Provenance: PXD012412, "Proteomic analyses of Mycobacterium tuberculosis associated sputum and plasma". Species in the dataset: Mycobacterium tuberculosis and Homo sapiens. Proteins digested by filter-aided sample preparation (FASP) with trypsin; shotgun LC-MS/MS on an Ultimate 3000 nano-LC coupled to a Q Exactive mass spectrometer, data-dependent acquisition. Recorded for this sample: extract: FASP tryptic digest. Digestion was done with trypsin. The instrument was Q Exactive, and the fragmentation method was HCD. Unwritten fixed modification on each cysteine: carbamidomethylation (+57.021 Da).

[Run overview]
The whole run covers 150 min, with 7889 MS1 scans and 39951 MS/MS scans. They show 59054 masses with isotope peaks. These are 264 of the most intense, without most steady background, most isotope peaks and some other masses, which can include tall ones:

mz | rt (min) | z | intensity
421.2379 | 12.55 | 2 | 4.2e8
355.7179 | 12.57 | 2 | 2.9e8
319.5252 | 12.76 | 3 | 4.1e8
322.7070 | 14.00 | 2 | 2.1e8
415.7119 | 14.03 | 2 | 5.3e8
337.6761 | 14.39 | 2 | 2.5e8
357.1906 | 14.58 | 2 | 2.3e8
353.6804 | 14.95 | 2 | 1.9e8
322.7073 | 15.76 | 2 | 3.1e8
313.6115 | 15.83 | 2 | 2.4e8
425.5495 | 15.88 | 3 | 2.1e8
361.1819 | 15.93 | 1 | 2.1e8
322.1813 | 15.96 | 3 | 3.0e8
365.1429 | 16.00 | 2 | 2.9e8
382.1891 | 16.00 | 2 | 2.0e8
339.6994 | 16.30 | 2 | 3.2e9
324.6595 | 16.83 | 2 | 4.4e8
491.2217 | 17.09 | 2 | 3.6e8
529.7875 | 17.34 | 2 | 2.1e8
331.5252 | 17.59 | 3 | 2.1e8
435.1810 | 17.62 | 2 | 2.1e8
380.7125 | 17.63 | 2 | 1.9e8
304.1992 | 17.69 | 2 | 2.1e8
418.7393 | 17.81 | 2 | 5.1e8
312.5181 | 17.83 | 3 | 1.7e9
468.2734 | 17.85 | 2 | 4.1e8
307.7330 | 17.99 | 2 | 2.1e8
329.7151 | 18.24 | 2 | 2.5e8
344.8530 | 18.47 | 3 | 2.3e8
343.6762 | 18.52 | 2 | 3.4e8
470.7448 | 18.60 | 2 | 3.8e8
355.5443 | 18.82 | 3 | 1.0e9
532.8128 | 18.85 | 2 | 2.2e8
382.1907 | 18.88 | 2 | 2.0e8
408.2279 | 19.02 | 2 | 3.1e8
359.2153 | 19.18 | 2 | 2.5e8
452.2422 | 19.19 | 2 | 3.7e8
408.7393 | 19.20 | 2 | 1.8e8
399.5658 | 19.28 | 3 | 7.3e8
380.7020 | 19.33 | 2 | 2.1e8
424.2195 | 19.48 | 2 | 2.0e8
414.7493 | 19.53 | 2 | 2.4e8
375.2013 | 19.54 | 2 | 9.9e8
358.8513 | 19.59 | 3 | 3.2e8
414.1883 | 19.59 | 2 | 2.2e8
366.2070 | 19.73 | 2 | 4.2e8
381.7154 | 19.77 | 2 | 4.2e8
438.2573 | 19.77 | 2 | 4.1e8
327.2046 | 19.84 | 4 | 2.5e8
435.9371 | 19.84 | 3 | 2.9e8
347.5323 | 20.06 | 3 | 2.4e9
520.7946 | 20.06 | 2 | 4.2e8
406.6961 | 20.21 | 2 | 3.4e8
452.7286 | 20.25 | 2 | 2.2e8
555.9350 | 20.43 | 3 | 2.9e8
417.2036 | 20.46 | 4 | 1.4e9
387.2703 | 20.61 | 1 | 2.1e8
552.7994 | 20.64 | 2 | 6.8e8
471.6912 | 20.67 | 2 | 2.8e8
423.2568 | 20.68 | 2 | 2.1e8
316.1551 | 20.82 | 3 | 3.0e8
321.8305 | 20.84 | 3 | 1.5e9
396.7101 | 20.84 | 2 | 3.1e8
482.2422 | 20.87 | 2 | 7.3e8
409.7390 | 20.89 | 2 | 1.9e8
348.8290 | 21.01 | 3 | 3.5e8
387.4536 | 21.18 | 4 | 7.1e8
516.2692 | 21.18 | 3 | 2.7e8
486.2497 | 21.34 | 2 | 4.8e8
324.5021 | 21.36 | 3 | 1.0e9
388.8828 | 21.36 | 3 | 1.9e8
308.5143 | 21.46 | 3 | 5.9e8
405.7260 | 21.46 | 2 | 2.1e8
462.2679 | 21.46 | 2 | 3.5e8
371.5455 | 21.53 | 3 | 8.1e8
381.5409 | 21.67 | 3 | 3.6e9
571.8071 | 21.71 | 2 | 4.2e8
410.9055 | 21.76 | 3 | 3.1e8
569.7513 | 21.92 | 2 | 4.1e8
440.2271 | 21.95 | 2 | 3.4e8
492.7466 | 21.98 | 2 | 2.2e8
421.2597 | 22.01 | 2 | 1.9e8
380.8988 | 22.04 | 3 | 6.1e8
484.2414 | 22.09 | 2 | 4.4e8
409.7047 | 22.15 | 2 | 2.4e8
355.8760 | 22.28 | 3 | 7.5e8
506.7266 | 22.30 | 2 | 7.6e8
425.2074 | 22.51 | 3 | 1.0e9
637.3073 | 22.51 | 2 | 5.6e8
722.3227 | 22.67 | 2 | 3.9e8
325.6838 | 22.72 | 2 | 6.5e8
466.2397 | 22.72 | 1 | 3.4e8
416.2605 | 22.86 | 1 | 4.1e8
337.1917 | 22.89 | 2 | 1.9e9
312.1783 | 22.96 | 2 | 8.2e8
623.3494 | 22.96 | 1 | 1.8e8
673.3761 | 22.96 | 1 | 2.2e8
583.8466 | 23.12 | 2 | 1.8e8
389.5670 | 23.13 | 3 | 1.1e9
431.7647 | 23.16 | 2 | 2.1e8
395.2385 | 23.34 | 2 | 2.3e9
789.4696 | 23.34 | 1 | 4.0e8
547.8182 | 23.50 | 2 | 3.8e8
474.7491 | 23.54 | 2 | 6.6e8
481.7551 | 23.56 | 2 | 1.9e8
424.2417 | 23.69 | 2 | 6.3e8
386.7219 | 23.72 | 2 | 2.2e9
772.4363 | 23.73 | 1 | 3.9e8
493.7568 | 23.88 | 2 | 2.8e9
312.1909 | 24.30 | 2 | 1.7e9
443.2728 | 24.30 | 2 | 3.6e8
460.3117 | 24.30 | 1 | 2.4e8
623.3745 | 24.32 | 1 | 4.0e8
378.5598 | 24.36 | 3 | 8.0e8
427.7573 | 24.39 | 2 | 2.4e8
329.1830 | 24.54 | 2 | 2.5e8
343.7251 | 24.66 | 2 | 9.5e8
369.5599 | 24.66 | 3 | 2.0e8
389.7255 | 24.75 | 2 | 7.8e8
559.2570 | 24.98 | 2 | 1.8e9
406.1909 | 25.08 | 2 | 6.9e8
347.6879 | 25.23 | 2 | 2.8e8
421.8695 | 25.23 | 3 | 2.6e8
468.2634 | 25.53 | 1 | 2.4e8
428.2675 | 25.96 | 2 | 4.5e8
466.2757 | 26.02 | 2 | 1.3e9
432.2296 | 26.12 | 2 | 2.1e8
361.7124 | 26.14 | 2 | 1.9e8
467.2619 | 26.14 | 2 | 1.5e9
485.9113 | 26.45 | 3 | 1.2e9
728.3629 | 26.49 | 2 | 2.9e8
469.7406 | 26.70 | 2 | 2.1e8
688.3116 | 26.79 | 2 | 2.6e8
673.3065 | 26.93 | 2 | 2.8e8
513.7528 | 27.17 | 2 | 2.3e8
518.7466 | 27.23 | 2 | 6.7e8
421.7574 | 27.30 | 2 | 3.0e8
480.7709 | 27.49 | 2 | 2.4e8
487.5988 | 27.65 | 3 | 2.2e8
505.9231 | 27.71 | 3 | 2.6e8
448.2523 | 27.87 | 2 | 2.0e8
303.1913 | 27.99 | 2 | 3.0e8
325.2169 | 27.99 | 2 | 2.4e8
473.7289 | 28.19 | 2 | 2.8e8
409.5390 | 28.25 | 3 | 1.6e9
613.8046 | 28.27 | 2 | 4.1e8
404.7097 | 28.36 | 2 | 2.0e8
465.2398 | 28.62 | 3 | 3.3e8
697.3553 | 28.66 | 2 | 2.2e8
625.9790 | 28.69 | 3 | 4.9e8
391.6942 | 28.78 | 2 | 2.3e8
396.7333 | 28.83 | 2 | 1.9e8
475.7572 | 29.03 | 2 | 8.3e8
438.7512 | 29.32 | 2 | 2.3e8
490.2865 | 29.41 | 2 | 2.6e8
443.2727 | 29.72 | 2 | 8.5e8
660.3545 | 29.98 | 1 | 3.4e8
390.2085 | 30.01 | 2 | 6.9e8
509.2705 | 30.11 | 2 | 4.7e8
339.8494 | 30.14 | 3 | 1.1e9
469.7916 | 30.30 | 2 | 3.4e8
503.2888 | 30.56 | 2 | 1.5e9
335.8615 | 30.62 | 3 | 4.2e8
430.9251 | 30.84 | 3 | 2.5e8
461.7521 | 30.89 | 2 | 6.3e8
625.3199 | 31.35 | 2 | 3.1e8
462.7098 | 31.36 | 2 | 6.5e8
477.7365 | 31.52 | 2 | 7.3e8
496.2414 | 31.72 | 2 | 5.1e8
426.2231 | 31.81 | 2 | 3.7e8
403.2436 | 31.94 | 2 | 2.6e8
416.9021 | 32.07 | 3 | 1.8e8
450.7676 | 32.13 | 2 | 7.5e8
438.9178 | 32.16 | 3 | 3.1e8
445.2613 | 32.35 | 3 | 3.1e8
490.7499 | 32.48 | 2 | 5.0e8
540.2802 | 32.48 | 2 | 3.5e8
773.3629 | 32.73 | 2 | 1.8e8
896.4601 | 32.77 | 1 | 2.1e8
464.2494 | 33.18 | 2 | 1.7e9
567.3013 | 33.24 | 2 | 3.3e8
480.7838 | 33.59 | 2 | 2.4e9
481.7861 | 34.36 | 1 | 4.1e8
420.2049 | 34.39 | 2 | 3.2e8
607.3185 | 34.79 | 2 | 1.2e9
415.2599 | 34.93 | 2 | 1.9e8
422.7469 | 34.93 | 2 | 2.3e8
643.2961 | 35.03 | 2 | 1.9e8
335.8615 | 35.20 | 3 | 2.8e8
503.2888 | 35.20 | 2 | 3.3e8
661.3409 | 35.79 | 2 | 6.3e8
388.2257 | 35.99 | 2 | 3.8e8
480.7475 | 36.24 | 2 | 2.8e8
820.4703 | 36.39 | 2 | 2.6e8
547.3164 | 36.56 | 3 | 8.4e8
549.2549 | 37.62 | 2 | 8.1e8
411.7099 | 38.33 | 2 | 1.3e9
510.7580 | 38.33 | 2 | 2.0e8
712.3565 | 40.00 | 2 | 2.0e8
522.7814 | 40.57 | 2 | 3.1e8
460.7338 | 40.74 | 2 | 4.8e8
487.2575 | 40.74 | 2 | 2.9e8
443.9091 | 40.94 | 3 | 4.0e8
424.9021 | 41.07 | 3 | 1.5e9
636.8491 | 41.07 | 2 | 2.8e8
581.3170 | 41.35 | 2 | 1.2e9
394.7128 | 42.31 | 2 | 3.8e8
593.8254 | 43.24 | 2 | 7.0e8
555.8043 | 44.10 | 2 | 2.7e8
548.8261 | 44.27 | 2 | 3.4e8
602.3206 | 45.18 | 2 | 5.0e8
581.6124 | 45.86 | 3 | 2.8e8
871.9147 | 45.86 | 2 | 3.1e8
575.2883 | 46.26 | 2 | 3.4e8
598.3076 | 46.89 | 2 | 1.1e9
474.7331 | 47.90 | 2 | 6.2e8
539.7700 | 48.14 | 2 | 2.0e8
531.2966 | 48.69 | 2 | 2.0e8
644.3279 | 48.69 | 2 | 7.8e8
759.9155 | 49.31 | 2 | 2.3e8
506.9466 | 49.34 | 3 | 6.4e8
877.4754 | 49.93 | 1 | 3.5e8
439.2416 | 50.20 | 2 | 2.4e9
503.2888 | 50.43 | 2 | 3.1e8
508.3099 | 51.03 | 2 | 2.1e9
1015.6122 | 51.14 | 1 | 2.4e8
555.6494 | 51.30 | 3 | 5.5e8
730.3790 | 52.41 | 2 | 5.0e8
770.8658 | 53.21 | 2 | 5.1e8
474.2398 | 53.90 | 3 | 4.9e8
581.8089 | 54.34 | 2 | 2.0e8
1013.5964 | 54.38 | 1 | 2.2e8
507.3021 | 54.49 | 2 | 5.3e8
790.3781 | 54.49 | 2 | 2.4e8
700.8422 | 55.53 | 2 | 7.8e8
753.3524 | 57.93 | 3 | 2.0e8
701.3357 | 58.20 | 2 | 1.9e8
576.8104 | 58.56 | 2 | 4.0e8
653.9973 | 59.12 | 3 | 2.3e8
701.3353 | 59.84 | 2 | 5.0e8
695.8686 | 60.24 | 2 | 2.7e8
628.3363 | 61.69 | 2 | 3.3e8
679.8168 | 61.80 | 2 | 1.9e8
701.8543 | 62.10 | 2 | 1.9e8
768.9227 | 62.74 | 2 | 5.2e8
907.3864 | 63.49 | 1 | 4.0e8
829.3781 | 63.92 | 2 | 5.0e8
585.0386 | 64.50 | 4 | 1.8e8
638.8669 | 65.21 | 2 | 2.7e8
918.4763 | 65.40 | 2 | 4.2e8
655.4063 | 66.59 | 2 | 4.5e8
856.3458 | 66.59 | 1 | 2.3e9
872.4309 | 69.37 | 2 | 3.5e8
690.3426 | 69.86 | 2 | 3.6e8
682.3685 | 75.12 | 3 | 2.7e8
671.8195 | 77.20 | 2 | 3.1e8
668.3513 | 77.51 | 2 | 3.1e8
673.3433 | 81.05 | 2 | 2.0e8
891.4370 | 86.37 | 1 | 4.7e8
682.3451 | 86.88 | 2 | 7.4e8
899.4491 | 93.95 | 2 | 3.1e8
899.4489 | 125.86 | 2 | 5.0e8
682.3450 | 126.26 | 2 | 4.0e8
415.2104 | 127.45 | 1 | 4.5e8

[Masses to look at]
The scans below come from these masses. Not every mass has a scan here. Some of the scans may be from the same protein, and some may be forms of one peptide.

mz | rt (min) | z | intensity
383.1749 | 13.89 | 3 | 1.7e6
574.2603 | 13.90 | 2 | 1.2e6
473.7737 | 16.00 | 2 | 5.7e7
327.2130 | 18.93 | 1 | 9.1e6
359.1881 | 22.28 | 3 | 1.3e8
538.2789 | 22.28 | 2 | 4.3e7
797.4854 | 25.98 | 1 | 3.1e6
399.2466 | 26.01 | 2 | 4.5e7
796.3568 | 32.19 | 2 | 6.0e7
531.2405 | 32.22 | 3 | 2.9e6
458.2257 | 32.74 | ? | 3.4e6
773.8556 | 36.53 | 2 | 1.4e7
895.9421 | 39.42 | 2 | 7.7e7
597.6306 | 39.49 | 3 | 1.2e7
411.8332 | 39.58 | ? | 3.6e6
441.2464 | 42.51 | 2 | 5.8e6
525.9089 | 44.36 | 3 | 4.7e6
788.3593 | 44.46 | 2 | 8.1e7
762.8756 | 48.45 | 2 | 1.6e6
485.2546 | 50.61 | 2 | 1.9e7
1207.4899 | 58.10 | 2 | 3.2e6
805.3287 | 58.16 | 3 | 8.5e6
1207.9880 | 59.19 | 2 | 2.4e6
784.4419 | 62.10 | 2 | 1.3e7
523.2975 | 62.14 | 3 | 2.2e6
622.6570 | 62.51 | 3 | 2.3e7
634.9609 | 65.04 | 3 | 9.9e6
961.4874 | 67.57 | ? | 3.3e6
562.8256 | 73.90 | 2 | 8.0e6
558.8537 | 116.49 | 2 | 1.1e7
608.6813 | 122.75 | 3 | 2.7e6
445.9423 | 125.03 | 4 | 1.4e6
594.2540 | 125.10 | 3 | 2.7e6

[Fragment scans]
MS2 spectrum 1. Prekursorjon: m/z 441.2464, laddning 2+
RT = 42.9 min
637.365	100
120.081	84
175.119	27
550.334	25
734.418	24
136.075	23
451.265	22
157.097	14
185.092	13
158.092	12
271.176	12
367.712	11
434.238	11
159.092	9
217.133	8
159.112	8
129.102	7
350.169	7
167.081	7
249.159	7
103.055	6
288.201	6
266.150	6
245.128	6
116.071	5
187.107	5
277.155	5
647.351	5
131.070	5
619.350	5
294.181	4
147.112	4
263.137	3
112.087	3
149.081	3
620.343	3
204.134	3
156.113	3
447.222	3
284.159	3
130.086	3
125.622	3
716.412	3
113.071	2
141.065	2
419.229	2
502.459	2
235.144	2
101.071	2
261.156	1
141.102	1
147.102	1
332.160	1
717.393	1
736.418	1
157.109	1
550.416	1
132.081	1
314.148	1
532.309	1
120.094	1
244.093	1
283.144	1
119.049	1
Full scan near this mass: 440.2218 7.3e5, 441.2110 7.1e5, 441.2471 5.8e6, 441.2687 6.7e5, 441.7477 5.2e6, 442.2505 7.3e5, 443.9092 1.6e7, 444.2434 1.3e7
Sequence: FPSVYLR (near certain)
Source protein: Scavenger receptor cysteine-rich domain-containing protein DMBT1 (DMBT1, Q9UGM3)
Fragment annotation: immonium R-NH3 = 112.087, immonium F = 120.081, immonium Y = 136.075, int(PS-CO) = 157.097, y1-H2O = 157.109, y1-NH3 = 158.092, int(SV-CO) = 159.112, int(PS-H2O) = 167.081, y1 = 175.119, int(PS) = 185.092, int(SV) = 187.107, a2 = 217.133, int(VY-CO) = 235.144, b2 = 245.128, int(YL-CO) = 249.159, int(VY) = 263.137, int(PSV-H2O) = 266.150, y2-NH3 = 271.176, int(YL) = 277.155, int(PSV) = 284.159, y2 = 288.201, b3-H2O = 314.148, b3 = 332.160, int(SVY) = 350.169, y6++ = 367.712, y3-NH3 = 434.238, int(PSVY) = 447.222, y3 = 451.265, y4 = 550.334, y5-H2O = 619.350, y5-NH3 = 620.343, y5 = 637.365, y6-H2O = 716.412, y6-NH3 = 717.393, y6 = 734.418

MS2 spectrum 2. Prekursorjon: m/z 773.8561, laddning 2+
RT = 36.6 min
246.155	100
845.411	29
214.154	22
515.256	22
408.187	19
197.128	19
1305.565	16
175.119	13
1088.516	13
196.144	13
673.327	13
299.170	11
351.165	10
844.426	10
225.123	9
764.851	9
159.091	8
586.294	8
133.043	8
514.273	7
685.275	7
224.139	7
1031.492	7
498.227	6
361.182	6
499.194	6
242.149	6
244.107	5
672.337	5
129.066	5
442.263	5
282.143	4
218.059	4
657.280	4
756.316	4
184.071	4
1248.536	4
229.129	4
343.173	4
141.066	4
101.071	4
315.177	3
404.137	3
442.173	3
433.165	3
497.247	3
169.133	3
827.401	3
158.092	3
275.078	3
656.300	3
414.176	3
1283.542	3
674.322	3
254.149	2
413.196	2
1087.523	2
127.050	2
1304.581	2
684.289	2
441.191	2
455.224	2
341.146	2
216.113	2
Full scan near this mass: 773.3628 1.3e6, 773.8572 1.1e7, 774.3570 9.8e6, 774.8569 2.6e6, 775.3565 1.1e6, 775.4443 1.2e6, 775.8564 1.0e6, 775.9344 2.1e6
Sequence: QLGCGWATSAPGN[Deamidated]AR (near certain)
Source protein: Scavenger receptor cysteine-rich domain-containing protein DMBT1 (DMBT1, Q9UGM3)
Fragment annotation: a1 = 101.071, immonium C(cam) = 133.043, y1-NH3 = 158.092, immonium W = 159.091, y1 = 175.119, a2 = 214.154, int(GW-CO) = 216.113, int(GC) = 218.059, b2-H2O = 224.139, b2-NH3 = 225.123, y2-NH3 = 229.129, b2 = 242.149, int(GW) = 244.107, y2 = 246.155, int(GCG) = 275.078, b3-NH3 = 282.143, b3 = 299.170, int(APGN[Deamidated]) = 341.146, y3-H2O = 343.173, y3 = 361.182, int(CGW) = 404.137, b4-H2O = 441.191, b4-NH3 = 442.173, y5-NH3 = 498.227, b5-NH3 = 499.194, y5 = 515.256, y6 = 586.294, y7-NH3 = 656.300, y7 = 673.327, b6-H2O = 684.289, b6-NH3 = 685.275, b7-NH3 = 756.316, precursor-H2O++ = 764.851, y9-H2O = 827.401, y9 = 845.411, y10 = 1031.492, y11 = 1088.516, y12 = 1248.536, b13-H2O = 1283.542, y13 = 1305.565

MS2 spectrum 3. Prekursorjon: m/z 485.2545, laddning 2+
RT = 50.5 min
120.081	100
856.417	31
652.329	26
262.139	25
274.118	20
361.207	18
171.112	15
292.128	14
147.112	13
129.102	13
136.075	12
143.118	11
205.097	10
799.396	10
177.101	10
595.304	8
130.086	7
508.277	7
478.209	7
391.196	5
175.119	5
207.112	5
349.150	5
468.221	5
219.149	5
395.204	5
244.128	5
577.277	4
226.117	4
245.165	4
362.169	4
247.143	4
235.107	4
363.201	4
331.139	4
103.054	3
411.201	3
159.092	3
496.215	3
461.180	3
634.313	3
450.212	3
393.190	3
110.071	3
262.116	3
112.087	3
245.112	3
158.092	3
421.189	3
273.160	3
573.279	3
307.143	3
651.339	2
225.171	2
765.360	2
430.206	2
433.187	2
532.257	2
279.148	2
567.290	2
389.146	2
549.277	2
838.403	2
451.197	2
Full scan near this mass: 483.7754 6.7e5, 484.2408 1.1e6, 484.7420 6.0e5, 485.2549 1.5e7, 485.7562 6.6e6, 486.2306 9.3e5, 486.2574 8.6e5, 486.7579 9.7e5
Sequence: IGFGSFVDK (near certain)
Source protein: Integrin beta-2 (ITGB2, P05107) (or a close relative)
Fragment annotation: immonium F = 120.081, y1-H2O = 129.102, y1-NH3 = 130.086, a2 = 143.118, y1 = 147.112, b2 = 171.112, int(GF-CO) = 177.101, int(GF) = 205.097, int(SF-CO) = 207.112, int(FV-CO) = 219.149, int(SF) = 235.107, y2-H2O = 244.128, y2-NH3 = 245.112, int(FV) = 247.143, int(GFG) = 262.116, y2 = 262.139, int(FGS-H2O) = 274.118, int(FGS) = 292.128, int(GFGS) = 349.150, y3 = 361.207, int(FVD) = 362.169, y7-H2O++ = 391.196, y4 = 508.277, y5 = 595.304, y6-H2O = 634.313, y6 = 652.329, y7 = 799.396, y8-H2O = 838.403, y8 = 856.417

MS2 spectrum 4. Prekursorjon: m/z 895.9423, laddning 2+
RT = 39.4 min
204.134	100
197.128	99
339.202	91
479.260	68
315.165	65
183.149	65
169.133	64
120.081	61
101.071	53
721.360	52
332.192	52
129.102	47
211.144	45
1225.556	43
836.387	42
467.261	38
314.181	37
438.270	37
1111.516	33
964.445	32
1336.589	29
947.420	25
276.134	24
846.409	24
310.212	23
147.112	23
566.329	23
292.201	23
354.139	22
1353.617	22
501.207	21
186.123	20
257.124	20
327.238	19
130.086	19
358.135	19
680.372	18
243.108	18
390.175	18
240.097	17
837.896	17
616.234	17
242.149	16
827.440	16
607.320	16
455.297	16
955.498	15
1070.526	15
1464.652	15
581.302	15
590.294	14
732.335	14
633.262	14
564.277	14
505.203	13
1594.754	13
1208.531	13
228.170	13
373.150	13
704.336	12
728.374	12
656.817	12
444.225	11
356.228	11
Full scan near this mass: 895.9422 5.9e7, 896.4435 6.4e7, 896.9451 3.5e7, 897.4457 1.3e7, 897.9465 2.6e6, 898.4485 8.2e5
Sequence: VPLQQNFQDNQFQGK (near certain)
Source protein: Neutrophil gelatinase-associated lipocalin (LCN2, P80188)
Fragment annotation: immonium Q = 101.071, immonium F = 120.081, y1-H2O = 129.102, y1-NH3 = 130.086, y1 = 147.112, a2 = 169.133, int(PL-CO) = 183.149, y2-H2O = 186.123, b2 = 197.128, y2 = 204.134, int(PL) = 211.144, int(LQ) = 242.149, int(QN) = 243.108, int(QQ) = 257.124, int(FQ) = 276.134, b3-H2O = 292.201, b3 = 310.212, y3-H2O = 314.181, y3-NH3 = 315.165, y3 = 332.192, int(PLQ) = 339.202, int(QDN) = 358.135, int(QNF) = 390.175, b4 = 438.270, int(PLQQ) = 467.261, y4 = 479.260, int(NFQD) = 505.203, b5 = 566.329, int(PLQQN) = 581.302, y5-NH3 = 590.294, y5 = 607.320, b6 = 680.372, y6-NH3 = 704.336, y6 = 721.360, int(PLQQNF) = 728.374, y12-H2O++ = 732.335, b7 = 827.440, y7 = 836.387, y14-NH3++ = 837.896, y14++ = 846.409, y8-NH3 = 947.420, b8 = 955.498, y8 = 964.445, b9 = 1070.526, y9 = 1111.516, y10-NH3 = 1208.531, y10 = 1225.556, y11-NH3 = 1336.589, y11 = 1353.617, y12-NH3 = 1464.652, y13 = 1594.754

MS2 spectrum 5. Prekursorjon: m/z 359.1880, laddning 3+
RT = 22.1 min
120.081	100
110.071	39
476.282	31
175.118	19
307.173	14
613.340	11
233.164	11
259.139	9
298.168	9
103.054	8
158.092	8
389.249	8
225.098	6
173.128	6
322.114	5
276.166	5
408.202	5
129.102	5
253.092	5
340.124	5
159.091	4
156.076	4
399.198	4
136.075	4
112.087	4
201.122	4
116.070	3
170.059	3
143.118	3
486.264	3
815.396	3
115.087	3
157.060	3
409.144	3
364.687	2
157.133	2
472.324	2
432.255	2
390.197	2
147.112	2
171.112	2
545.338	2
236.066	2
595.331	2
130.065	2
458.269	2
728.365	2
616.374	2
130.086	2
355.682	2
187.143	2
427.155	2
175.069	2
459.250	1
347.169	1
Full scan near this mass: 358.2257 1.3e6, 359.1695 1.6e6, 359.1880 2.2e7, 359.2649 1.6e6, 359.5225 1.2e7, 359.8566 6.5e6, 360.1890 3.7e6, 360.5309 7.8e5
Sequence: FISDHSITR (near certain)
Source protein: Scavenger receptor cysteine-rich domain-containing protein DMBT1 (DMBT1, Q9UGM3)
Fragment annotation: immonium H = 110.071, immonium R-NH3 = 112.087, immonium F = 120.081, y1-NH3 = 158.092, int(IS-CO) = 173.128, y1 = 175.118, int(IS) = 201.122, int(HS) = 225.098, a2 = 233.164, int(DH) = 253.092, y2-NH3 = 259.139, y2 = 276.166, y5-H2O++ = 298.168, y5++ = 307.173, int(SDH-H2O) = 322.114, int(SDH) = 340.124, y6-H2O++ = 355.682, y6++ = 364.687, y3 = 389.249, y7-H2O++ = 399.198, y7++ = 408.202, int(SDHS) = 427.155, y4-H2O = 458.269, y4-NH3 = 459.250, y4 = 476.282, y5-H2O = 595.331, y5 = 613.340, y6 = 728.365, y7 = 815.396

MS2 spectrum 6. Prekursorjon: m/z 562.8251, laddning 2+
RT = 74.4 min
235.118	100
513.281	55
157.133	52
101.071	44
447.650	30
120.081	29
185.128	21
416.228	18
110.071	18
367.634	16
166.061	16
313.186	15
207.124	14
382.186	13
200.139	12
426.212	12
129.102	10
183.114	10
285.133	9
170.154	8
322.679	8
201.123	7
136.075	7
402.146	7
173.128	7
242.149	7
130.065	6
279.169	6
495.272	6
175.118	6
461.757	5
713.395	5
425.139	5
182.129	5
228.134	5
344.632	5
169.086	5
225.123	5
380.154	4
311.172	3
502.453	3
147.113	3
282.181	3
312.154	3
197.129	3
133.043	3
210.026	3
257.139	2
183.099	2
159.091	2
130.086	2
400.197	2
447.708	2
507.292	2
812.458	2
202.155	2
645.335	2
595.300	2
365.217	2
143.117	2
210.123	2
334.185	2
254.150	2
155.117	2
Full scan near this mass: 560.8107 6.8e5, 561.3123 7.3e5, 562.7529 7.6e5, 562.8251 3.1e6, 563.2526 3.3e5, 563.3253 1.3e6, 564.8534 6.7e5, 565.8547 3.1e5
Sequence: ALQVTVPHFL (near certain)
Source protein: BPI fold-containing family B member 2 (BPIFB2, Q8N4F0)
Fragment annotation: immonium Q = 101.071, immonium H = 110.071, immonium F = 120.081, a2 = 157.133, b2 = 185.128, y2 = 279.169, b3 = 313.186, int(VPH) = 334.185, int(PHF) = 382.186, y3 = 416.228, y8-H2O++ = 461.757, y4-H2O = 495.272, y4 = 513.281, y6 = 713.395, y7 = 812.458

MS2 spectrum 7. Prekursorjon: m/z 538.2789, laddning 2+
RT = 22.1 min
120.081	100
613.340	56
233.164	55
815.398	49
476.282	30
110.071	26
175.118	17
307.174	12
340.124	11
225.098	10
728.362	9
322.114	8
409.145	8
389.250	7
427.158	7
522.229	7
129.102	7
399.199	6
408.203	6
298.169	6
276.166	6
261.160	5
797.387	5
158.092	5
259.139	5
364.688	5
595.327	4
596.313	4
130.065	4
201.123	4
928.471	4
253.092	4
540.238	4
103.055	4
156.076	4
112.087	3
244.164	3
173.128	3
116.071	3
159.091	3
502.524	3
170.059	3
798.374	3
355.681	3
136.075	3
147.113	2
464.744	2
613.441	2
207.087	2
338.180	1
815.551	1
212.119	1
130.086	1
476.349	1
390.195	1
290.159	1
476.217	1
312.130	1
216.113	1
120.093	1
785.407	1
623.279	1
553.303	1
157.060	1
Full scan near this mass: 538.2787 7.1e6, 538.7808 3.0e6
Same neutral mass as scan 5, at another charge and at about the same time. Shared peaks include that scan's y3, y4, y5, y5++, y6, y6++, y7 and y7++.
Sequence: FISDHSITR (near certain)
Source protein: Scavenger receptor cysteine-rich domain-containing protein DMBT1 (DMBT1, Q9UGM3)
Fragment annotation: immonium H = 110.071, immonium R-NH3 = 112.087, immonium F = 120.081, y1-NH3 = 158.092, int(IS-CO) = 173.128, y1 = 175.118, int(IS) = 201.123, int(HS-H2O) = 207.087, int(HS) = 225.098, a2 = 233.164, int(DH) = 253.092, y2-NH3 = 259.139, b2 = 261.160, y2 = 276.166, y5-H2O++ = 298.169, y5++ = 307.174, int(SDH-H2O) = 322.114, int(HSI) = 338.180, int(SDH) = 340.124, y6-H2O++ = 355.681, y6++ = 364.688, y3 = 389.250, y7-H2O++ = 399.199, y7++ = 408.203, int(SDHS) = 427.158, y8++ = 464.744, y4 = 476.282, y5-H2O = 595.327, y5-NH3 = 596.313, y5 = 613.340, y6 = 728.362, y7-H2O = 797.387, y7-NH3 = 798.374, y7 = 815.398

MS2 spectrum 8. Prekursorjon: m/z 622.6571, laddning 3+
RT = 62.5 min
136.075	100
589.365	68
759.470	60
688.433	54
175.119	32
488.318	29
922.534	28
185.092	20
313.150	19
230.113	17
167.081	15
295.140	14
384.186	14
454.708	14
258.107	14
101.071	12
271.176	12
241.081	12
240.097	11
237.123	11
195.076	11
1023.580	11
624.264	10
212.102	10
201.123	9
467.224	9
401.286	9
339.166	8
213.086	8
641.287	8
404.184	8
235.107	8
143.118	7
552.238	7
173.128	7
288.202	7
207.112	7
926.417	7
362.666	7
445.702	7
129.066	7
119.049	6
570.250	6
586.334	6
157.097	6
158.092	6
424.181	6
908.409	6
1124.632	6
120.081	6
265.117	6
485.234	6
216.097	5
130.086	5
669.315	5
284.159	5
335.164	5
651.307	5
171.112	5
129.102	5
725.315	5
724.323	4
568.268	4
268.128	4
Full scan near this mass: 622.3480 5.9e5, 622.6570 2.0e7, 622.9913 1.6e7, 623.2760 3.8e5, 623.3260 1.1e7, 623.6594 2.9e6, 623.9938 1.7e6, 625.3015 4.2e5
Sequence: no reliable match

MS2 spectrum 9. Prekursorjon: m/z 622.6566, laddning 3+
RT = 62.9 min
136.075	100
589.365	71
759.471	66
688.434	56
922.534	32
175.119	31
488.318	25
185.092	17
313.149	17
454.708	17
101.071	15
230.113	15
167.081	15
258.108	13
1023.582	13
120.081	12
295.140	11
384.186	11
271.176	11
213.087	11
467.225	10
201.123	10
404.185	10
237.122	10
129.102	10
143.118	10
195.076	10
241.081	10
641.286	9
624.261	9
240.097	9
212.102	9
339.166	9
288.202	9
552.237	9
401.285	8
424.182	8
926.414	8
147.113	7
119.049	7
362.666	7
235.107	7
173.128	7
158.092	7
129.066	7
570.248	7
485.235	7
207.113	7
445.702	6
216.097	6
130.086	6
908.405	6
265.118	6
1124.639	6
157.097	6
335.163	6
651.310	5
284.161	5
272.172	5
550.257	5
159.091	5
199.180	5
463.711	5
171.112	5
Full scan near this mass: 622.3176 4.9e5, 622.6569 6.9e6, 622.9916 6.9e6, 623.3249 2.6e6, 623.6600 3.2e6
Sequence: no confident match

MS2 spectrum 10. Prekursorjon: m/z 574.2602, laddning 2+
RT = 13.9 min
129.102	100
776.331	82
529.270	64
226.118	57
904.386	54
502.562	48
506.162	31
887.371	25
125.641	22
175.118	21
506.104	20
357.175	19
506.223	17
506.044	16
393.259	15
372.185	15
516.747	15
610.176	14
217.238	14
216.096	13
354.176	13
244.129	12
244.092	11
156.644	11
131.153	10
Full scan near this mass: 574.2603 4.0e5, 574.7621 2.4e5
Sequence: DKQSCPAGER (near certain)
Source protein: IgGFc-binding protein (FCGBP, Q9Y6R7)
Fragment annotation: y1 = 175.118, int(QS) = 216.096, b2-H2O = 226.118, b2 = 244.129, b3-H2O = 354.176, b3 = 372.185, y9++ = 516.747, y5 = 529.270, y7 = 776.331, y8-NH3 = 887.371, y8 = 904.386

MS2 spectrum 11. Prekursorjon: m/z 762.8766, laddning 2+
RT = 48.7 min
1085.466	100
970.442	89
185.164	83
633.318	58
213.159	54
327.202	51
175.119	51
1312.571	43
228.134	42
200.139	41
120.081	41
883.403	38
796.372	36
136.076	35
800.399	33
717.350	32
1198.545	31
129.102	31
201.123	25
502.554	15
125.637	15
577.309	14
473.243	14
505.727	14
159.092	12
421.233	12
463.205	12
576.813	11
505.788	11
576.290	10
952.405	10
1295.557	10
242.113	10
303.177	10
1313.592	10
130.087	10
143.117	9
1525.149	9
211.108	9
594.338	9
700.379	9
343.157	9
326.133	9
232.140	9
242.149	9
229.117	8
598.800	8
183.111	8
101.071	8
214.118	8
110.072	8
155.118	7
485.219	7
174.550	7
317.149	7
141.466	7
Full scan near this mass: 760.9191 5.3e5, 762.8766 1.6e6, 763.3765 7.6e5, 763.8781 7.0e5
Sequence: LVNLN[Deamidated]SSYGLCAGR (near certain)
Source protein: Scavenger receptor cysteine-rich domain-containing protein DMBT1 (DMBT1, Q9UGM3)
Fragment annotation: immonium Y = 136.076, y1 = 175.119, a2 = 185.164, int(NL-CO) = 200.139, int(LN[Deamidated]-CO) = 201.123, b2 = 213.159, int(VN) = 214.118, int(NL) = 228.134, int(LN[Deamidated]) = 229.117, y2 = 232.140, y3 = 303.177, b3 = 327.202, int(NLN[Deamidated]) = 343.157, y4 = 463.205, y5 = 576.290, y6 = 633.318, y7 = 796.372, y8 = 883.403, y9 = 970.442, y10 = 1085.466, y11 = 1198.545, y12-NH3 = 1295.557, y12 = 1312.571

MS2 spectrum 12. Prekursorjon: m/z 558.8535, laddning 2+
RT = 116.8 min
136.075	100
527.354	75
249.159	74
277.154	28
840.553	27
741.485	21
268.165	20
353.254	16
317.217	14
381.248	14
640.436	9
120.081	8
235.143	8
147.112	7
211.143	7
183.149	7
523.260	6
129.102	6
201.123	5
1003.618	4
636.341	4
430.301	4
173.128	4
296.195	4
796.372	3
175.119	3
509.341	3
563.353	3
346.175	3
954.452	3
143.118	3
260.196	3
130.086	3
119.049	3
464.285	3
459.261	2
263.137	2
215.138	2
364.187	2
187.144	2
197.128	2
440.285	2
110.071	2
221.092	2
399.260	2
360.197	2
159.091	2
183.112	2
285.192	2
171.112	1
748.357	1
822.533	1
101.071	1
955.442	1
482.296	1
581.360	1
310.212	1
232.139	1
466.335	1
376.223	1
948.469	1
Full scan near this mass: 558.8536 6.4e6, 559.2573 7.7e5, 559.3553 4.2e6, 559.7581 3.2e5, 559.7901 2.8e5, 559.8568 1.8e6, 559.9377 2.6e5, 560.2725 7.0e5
Sequence: LYVTIPLGIK (near certain)
Source protein: BPI fold-containing family A member 1 (BPIFA1, Q9NP55)
Fragment annotation: y1-H2O = 129.102, y1-NH3 = 130.086, immonium Y = 136.075, int(LG-CO) = 143.118, y1 = 147.112, int(LG) = 171.112, int(VT-CO) = 173.128, int(VT-H2O) = 183.112, int(IP-CO) = 183.149, int(TI-CO) = 187.144, int(TI-H2O) = 197.128, int(VT) = 201.123, int(IP) = 211.143, int(TI) = 215.138, int(YV-CO) = 235.143, a2 = 249.159, y2 = 260.196, int(YV) = 263.137, int(PLG) = 268.165, b2 = 277.154, y3 = 317.217, int(YVT-H2O) = 346.175, int(YVT) = 364.187, b3 = 376.223, int(IPLG) = 381.248, y4 = 430.301, b4-H2O = 459.261, y5 = 527.354, y6 = 640.436, y7 = 741.485, y8 = 840.553, y9 = 1003.618

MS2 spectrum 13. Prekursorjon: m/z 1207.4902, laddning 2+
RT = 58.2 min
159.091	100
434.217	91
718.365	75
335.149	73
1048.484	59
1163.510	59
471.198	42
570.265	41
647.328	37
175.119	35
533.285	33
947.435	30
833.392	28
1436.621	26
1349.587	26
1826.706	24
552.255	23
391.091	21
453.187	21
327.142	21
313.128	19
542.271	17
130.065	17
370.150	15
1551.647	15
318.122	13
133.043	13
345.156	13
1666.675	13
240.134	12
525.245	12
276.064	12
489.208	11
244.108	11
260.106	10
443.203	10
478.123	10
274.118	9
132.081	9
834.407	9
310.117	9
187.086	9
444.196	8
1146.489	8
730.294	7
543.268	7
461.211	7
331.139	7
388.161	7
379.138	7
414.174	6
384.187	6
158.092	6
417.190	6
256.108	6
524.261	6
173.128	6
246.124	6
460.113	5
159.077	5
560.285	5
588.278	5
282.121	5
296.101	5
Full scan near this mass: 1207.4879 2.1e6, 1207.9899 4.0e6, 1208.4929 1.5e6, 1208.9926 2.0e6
Sequence: GSWGTVCDDSWDTNDANVVCR (near certain)
Source protein: Scavenger receptor cysteine-rich domain-containing protein DMBT1 (DMBT1, Q9UGM3)
Fragment annotation: immonium C(cam) = 133.043, y1-NH3 = 158.092, int(GT) = 159.077, immonium W = 159.091, y1 = 175.119, int(WG) = 244.108, int(SW-CO) = 246.124, int(SW-H2O) = 256.108, int(VC) = 260.106, int(SW) = 274.118, int(CD) = 276.064, b3-H2O = 313.128, y2-NH3 = 318.122, int(WGT-H2O) = 327.142, b3 = 331.139, y2 = 335.149, int(WGT) = 345.156, b4-H2O = 370.150, b4 = 388.161, int(CDD) = 391.091, y3-NH3 = 417.190, y3 = 434.217, a5 = 461.211, b5-H2O = 471.198, int(CDDS) = 478.123, b5 = 489.208, y4 = 533.285, a6 = 560.285, b6-H2O = 570.265, b6 = 588.278, y5 = 647.328, y6 = 718.365, b7-H2O = 730.294, y7 = 833.392, y8 = 947.435, y9 = 1048.484, y10-NH3 = 1146.489, y10 = 1163.510, y11 = 1349.587, y12 = 1436.621, y13 = 1551.647, y14 = 1666.675, y15 = 1826.706

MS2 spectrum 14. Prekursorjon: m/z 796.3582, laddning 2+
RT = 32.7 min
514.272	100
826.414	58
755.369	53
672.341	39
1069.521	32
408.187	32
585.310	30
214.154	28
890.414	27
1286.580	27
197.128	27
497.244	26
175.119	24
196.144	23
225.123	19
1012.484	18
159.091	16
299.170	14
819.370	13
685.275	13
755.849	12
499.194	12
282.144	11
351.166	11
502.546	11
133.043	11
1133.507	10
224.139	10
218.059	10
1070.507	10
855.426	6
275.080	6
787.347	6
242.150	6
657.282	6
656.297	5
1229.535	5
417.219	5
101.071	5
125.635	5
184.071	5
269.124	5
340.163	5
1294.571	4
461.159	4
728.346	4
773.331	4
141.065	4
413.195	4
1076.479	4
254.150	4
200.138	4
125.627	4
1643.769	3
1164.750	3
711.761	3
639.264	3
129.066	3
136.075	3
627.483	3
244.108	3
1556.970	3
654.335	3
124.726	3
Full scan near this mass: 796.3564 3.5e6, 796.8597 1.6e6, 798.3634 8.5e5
Sequence: QLGCGWAM[Oxidation]SAPGNAR (near certain)
Source protein: Scavenger receptor cysteine-rich domain-containing protein DMBT1 (DMBT1, Q9UGM3)
Fragment annotation: a1 = 101.071, immonium C(cam) = 133.043, immonium W = 159.091, y1 = 175.119, a2 = 214.154, int(GC) = 218.059, b2-H2O = 224.139, b2-NH3 = 225.123, b2 = 242.150, int(GW) = 244.108, int(PGN) = 269.124, int(GCG) = 275.080, b3-NH3 = 282.144, b3 = 299.170, int(APGN) = 340.163, y4 = 417.219, int(GCGW) = 461.159, y5-NH3 = 497.244, b5-NH3 = 499.194, y5 = 514.272, y6 = 585.310, y7-H2O = 654.335, y7 = 672.341, b6-NH3 = 685.275, b7 = 773.331, precursor-H2O++ = 787.347, y8 = 819.370, y9-CH4SO = 826.414, y9 = 890.414, y11-CH4SO = 1069.521, y10 = 1076.479, y11 = 1133.507

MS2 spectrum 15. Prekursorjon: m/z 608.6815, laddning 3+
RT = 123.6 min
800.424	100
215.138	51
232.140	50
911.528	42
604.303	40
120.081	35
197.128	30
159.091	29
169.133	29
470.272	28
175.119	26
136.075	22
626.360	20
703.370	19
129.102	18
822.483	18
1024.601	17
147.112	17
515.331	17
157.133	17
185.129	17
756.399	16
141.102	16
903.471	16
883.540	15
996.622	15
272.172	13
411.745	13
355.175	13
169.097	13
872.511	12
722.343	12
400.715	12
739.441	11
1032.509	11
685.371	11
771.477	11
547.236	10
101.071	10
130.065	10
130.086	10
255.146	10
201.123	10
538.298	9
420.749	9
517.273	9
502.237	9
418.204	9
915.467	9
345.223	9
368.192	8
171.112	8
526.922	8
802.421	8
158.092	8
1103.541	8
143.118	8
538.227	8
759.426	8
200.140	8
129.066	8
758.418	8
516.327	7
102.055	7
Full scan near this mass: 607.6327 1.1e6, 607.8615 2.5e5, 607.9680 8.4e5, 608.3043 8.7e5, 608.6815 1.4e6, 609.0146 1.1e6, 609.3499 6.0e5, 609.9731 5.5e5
Sequence: VRVN[Deamidated]GVLTALPVSVADGR (very likely)
Source protein: IgGFc-binding protein (FCGBP, Q9Y6R7)
Fragment annotation: b2-NH3++ = 120.081, int(VA-CO) = 143.118, int(AL-CO) = 157.133, y1-NH3 = 158.092, int(PV-CO) = 169.133, int(VA) = 171.112, y1 = 175.119, int(AL) = 185.129, int(PV) = 197.128, int(LT) = 215.138, y2 = 232.140, b5-H2O++ = 255.146, y8++ = 400.715, b8-H2O++ = 411.745, y4 = 418.204, b8++ = 420.749, b4 = 470.272, y5 = 517.273, y6 = 604.303, b6 = 626.360, y7 = 703.370, b7 = 739.441, y8 = 800.424, b8-H2O = 822.483, b9 = 911.528

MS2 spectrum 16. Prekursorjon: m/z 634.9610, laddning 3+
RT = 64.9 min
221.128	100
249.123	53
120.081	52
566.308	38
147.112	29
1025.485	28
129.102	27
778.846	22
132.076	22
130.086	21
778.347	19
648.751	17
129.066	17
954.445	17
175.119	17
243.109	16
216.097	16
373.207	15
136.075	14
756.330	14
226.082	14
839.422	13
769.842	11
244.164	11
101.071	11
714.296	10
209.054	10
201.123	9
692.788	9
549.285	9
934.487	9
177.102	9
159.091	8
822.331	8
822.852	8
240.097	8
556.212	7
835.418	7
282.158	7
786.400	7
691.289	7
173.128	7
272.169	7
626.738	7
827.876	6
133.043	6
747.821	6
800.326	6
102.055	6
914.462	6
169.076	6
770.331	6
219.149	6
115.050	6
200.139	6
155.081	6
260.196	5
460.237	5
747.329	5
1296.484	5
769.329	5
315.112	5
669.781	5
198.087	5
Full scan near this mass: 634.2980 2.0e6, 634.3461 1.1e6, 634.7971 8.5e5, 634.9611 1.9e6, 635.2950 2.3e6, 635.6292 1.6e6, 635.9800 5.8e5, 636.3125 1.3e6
Sequence: TFVPGCQPGEFTLGNIK, carrying a calcium ion in place of two protons (+37.947 Da) at an undetermined site (toss-up)
Source protein: Neutrophil gelatinase-associated lipocalin (LCN2, P80188), if the peptide is right
Fragment annotation: immonium Q = 101.071, immonium F = 120.081, y1-H2O = 129.102, y1-NH3 = 130.086, immonium C(cam) = 133.043, y1 = 147.112, a2 = 221.128, b2 = 249.123, y2 = 260.196, int(PGC) = 315.112, y14++ = 778.347, y14++ isotope = 778.846, y15++ = 827.876

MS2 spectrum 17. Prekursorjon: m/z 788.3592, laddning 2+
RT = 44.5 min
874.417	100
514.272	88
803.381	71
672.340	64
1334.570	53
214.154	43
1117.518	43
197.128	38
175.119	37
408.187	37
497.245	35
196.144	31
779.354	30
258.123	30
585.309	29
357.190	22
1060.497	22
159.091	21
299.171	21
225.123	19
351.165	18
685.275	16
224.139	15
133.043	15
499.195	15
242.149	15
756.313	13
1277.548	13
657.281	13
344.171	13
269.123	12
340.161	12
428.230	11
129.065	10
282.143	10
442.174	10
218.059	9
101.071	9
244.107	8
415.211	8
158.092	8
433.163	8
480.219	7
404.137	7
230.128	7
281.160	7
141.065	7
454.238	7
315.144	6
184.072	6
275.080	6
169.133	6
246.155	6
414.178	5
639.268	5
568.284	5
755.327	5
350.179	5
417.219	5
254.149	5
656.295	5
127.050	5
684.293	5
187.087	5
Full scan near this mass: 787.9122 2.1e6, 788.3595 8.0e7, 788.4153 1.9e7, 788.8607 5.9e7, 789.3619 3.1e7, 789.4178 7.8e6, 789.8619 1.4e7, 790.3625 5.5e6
Compared with scan 14, the neutral mass is about 16.00 Da lighter. The peaks in common include scan 14's b2, b3, y1, y4, y5, y6 and y7. Moved by the same mass: scan 14's y8 to 803.381, y9 to 874.417, y10 to 1060.497, y11 to 1117.518.
Sequence: QLGCGWAMSAPGNAR (near certain)
Source protein: Scavenger receptor cysteine-rich domain-containing protein DMBT1 (DMBT1, Q9UGM3)
Fragment annotation: a1 = 101.071, immonium C(cam) = 133.043, y1-NH3 = 158.092, immonium W = 159.091, y1 = 175.119, a2 = 214.154, int(GC) = 218.059, b2-H2O = 224.139, b2-NH3 = 225.123, int(WA-CO) = 230.128, b2 = 242.149, int(GW) = 244.107, y2 = 246.155, int(WA) = 258.123, int(PGN) = 269.123, int(GCG) = 275.080, b3-H2O = 281.160, b3-NH3 = 282.143, b3 = 299.171, int(GWA) = 315.144, int(APGN) = 340.161, int(CGW) = 404.137, y4 = 417.219, b4-NH3 = 442.174, y5-NH3 = 497.245, b5-NH3 = 499.195, y5 = 514.272, y6-NH3 = 568.284, y6 = 585.309, y7 = 672.340, b6-H2O = 684.293, b6-NH3 = 685.275, b7-H2O = 755.327, b7-NH3 = 756.313, precursor-H2O++ = 779.354, y8 = 803.381, y9 = 874.417, y10 = 1060.497, y11 = 1117.518, y12 = 1277.548, y13 = 1334.570

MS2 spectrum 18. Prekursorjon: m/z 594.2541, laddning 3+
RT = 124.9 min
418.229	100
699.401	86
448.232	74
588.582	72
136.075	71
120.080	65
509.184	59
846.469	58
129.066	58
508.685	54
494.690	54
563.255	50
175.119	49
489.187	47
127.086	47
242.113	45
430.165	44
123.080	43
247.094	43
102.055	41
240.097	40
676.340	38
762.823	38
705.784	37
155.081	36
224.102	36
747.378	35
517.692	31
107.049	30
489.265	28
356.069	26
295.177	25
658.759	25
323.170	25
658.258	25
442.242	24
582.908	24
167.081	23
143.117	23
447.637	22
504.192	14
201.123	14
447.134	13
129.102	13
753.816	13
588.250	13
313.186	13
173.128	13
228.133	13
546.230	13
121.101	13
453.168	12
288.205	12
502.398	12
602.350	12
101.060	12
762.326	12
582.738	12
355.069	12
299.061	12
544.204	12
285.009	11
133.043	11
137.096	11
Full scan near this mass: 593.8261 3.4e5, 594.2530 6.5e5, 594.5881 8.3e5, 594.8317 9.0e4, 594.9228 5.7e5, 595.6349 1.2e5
Sequence: EQLGEFYEALDCLR, carrying a calcium ion in place of two protons (+37.947 Da) at an undetermined site (very likely)
Source protein: Alpha-1-acid glycoprotein 1 (ORM1, P02763)
Fragment annotation: a1 = 102.055, immonium F = 120.080, immonium C(cam) = 133.043, immonium Y = 136.075, y1 = 175.119, b2-H2O = 240.097, y2 = 288.205, y3 = 448.232, y4-NH3 = 546.230, y4 = 563.255, precursor-H2O+++ = 588.250, precursor-NH3+++ = 588.582, y5 = 676.340, y11++ = 705.784, y6 = 747.378, y12-NH3++ = 753.816, y12++ = 762.326

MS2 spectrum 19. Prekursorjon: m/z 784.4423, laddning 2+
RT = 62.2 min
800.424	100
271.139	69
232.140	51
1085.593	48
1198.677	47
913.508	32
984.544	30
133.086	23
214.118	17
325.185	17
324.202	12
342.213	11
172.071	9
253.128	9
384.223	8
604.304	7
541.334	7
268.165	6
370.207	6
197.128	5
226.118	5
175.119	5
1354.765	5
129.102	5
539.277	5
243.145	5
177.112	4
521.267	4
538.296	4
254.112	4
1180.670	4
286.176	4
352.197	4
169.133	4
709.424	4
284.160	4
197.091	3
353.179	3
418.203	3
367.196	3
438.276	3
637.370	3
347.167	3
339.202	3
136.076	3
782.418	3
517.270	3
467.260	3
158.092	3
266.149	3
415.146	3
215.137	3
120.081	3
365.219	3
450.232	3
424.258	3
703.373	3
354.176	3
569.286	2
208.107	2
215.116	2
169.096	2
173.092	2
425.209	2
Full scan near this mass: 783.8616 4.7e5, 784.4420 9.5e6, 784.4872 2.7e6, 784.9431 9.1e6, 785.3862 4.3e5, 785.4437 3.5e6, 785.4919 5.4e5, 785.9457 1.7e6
Relative to scan 15, this peptide measures about 256.15 Da lighter. Shared peaks include scan 15's y1, y2, y4, y5, y6, y7 and y8. Moved by the same mass: that scan's b4 to 214.118 (b2 here), b6 to 370.207 (b4 here).
Sequence: VNGVLTALPVSVADGR (near certain)
Source protein: IgGFc-binding protein (FCGBP, Q9Y6R7)
Fragment annotation: y1-NH3 = 158.092, int(PV-CO) = 169.133, int(NG) = 172.071, int(TA) = 173.092, y1 = 175.119, b2-NH3 = 197.091, int(PV) = 197.128, b2 = 214.118, y2-NH3 = 215.116, int(LT) = 215.137, y2 = 232.140, a3 = 243.145, b3-H2O = 253.128, b3-NH3 = 254.112, int(PVS-H2O) = 266.149, int(LTA-H2O) = 268.165, b3 = 271.139, int(PVS) = 284.160, int(LTA) = 286.176, a4 = 342.213, y3 = 347.167, b4-H2O = 352.197, b4-NH3 = 353.179, b4 = 370.207, int(NGVL) = 384.223, y4 = 418.203, y5 = 517.270, y6 = 604.304, b7-H2O = 637.370, y7 = 703.373, y8-H2O = 782.418, y8 = 800.424, y9 = 913.508, y10 = 984.544, y11 = 1085.593, y12-H2O = 1180.670, y12 = 1198.677, y14 = 1354.765

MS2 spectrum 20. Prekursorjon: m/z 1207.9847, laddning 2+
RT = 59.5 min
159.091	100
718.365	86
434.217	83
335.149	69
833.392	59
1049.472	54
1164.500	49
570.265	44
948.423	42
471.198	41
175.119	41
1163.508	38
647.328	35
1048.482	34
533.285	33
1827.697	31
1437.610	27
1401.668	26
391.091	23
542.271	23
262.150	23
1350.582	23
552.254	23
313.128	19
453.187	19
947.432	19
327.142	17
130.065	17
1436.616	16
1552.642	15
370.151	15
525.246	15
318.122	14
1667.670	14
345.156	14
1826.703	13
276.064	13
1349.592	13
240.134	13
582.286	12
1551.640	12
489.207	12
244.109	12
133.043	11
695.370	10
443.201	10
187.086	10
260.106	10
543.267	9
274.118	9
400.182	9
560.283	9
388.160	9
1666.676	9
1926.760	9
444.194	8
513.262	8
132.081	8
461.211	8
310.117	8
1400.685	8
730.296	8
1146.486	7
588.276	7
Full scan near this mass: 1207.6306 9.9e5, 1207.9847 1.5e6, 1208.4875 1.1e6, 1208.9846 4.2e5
Relative to scan 13, this peptide measures about 0.99 Da heavier. Recurring here: that scan's b6, y1, y2, y3, y4, y5, y6 and y7. Shifted by that mass: that scan's y8 to 948.423, y9 to 1049.472, y10 to 1164.500, y11 to 1350.582, y12 to 1437.610.
Sequence: GSWGTVCDDSWDTN[Deamidated]DANVVCR (likely); GSWGTVCDDSWDTNDANVVCR as its M+1 isotope (long shot)
Deamidation and a 13C precursor both add about 1 Da.
Source protein: Scavenger receptor cysteine-rich domain-containing protein DMBT1 (DMBT1, Q9UGM3)
Fragment annotation, assuming the first: immonium C(cam) = 133.043, immonium W = 159.091, y1 = 175.119, int(WG) = 244.109, int(VC) = 260.106, int(SW) = 274.118, int(CD) = 276.064, b3-H2O = 313.128, y2-NH3 = 318.122, y2 = 335.149, int(WGT) = 345.156, b4-H2O = 370.151, b4 = 388.160, int(CDD) = 391.091, int(DANV) = 400.182, y3 = 434.217, a5 = 461.211, b5-H2O = 471.198, b5 = 489.207, y4 = 533.285, a6 = 560.283, b6-H2O = 570.265, b6 = 588.276, y5 = 647.328, y6 = 718.365, b7-H2O = 730.296, y7 = 833.392, y8 = 948.423, y9 = 1049.472, y10-H2O = 1146.486, y10 = 1164.500, y11 = 1350.582, y12 = 1437.610, y13 = 1552.642, y14 = 1667.670, y15 = 1827.697, y16 = 1926.760

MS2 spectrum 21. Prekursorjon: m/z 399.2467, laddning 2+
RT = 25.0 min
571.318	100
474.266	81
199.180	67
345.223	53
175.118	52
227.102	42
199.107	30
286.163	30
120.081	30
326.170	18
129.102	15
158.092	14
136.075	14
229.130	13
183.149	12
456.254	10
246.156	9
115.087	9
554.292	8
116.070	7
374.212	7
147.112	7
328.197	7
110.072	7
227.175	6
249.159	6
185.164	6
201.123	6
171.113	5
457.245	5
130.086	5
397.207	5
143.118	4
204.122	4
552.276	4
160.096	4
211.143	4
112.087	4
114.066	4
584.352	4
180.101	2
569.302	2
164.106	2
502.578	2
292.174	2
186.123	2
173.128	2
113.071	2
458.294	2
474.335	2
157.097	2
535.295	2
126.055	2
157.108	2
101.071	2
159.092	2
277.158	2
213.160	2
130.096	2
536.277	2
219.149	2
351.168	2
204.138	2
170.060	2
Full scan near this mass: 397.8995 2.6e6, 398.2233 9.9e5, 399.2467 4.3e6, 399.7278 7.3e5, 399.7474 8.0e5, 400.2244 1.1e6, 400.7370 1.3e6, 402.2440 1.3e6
Sequence: LIPEVAR (near certain)
Source protein: BPI fold-containing family B member 2 (BPIFB2, Q8N4F0)
Fragment annotation: immonium R-NH3 = 112.087, int(VA-CO) = 143.118, y1-H2O = 157.108, y1-NH3 = 158.092, int(VA) = 171.113, y1 = 175.118, int(IP-CO) = 183.149, int(PE-CO) = 199.107, a2 = 199.180, int(IP) = 211.143, int(PE) = 227.102, b2 = 227.175, y2-NH3 = 229.130, y2 = 246.156, y5-H2O++ = 277.158, y5++ = 286.163, int(PEV) = 326.170, y3-NH3 = 328.197, y3 = 345.223, int(PEVA) = 397.207, y4-H2O = 456.254, y4 = 474.266, y5-NH3 = 554.292, y5 = 571.318

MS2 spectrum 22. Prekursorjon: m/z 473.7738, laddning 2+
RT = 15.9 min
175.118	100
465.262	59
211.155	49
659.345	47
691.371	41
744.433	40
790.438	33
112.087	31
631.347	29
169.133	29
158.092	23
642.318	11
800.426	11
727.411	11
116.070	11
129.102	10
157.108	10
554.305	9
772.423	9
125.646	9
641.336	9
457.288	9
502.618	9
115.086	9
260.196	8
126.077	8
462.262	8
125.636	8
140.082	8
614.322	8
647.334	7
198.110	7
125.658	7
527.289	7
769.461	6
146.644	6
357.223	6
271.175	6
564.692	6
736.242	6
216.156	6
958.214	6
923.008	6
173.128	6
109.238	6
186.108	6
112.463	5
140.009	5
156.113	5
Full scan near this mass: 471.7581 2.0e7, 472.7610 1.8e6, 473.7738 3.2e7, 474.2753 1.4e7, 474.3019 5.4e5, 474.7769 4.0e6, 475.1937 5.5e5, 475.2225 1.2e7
Sequence: RVTQSSIR (near certain)
Source protein: BPI fold-containing family B member 2 (BPIFB2, Q8N4F0)
Fragment annotation: immonium R-NH3 = 112.087, y1-H2O = 157.108, y1-NH3 = 158.092, y1 = 175.118, y2-NH3 = 271.175, b3 = 357.223, y4 = 462.262, precursor-NH3++ = 465.262, b5-H2O = 554.305, a6 = 631.347, b6-H2O = 641.336, b6-NH3 = 642.318, b6 = 659.345, y6 = 691.371, a7 = 744.433, b7 = 772.423, y7 = 790.438

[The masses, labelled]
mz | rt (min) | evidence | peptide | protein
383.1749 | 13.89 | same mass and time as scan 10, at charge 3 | DKQSCPAGER | FCGBP
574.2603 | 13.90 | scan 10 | DKQSCPAGER | FCGBP
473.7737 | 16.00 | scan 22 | RVTQSSIR | BPIFB2
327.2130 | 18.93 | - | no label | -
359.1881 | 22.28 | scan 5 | FISDHSITR | DMBT1
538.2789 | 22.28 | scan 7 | FISDHSITR | DMBT1
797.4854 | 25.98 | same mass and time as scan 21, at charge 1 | LIPEVAR | BPIFB2
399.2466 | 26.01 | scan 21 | LIPEVAR | BPIFB2
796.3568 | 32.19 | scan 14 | QLGCGWAM[Oxidation]SAPGNAR | DMBT1
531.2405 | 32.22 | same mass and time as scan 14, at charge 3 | QLGCGWAM[Oxidation]SAPGNAR | DMBT1
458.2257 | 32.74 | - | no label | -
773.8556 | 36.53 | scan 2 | QLGCGWATSAPGN[Deamidated]AR | DMBT1
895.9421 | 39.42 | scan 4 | VPLQQNFQDNQFQGK | LCN2
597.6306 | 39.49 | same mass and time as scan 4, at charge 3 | VPLQQNFQDNQFQGK | LCN2
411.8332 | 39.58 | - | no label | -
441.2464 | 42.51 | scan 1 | FPSVYLR | DMBT1
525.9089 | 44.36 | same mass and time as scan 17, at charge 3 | QLGCGWAMSAPGNAR | DMBT1
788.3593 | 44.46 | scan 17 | QLGCGWAMSAPGNAR | DMBT1
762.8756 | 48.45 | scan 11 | LVNLN[Deamidated]SSYGLCAGR | DMBT1
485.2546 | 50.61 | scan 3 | IGFGSFVDK | ITGB2 (or a close relative)
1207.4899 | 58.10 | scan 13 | GSWGTVCDDSWDTNDANVVCR | DMBT1
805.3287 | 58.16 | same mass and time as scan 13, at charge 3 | GSWGTVCDDSWDTNDANVVCR | DMBT1
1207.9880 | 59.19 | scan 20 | GSWGTVCDDSWDTN[Deamidated]DANVVCR (uncertain) | DMBT1
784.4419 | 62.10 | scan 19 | VNGVLTALPVSVADGR | FCGBP
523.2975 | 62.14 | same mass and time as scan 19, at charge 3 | VNGVLTALPVSVADGR | FCGBP
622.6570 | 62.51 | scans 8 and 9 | no label | -
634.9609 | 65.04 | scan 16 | TFVPGCQPGEFTLGNIK, carrying a calcium ion in place of two protons (+37.947 Da) at an undetermined site (only a guess) | LCN2, if the peptide is right
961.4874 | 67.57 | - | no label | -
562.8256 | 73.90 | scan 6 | ALQVTVPHFL | BPIFB2
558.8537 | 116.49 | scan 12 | LYVTIPLGIK | BPIFA1
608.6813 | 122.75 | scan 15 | VRVN[Deamidated]GVLTALPVSVADGR | FCGBP
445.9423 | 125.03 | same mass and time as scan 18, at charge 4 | EQLGEFYEALDCLR with a calcium ion in place of two protons (+37.947 Da); the site is not settled | ORM1
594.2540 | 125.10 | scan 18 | EQLGEFYEALDCLR, carrying a calcium ion in place of two protons (+37.947 Da) at an undetermined site | ORM1

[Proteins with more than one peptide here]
- Scans 1, 2, 5, 7, 11, 13, 14, 17 and 20: 6 peptides of Scavenger receptor cysteine-rich domain-containing protein DMBT1 (DMBT1, Q9UGM3). These scans cover residues 121-141, 403-417, 1033-1047, 1885-1898, 2099-2107 and 2353-2359 of its 2413 residues.
- Scans 6, 21 and 22: 3 peptides of BPI fold-containing family B member 2 (BPIFB2, Q8N4F0). These scans cover residues 48-57, 121-128 and 300-306 of its 458 residues.
- Scans 10, 15 and 19: 3 peptides of IgGFc-binding protein (FCGBP, Q9Y6R7). These scans cover residues 837-846 and 1754-1771 of its 5405 residues.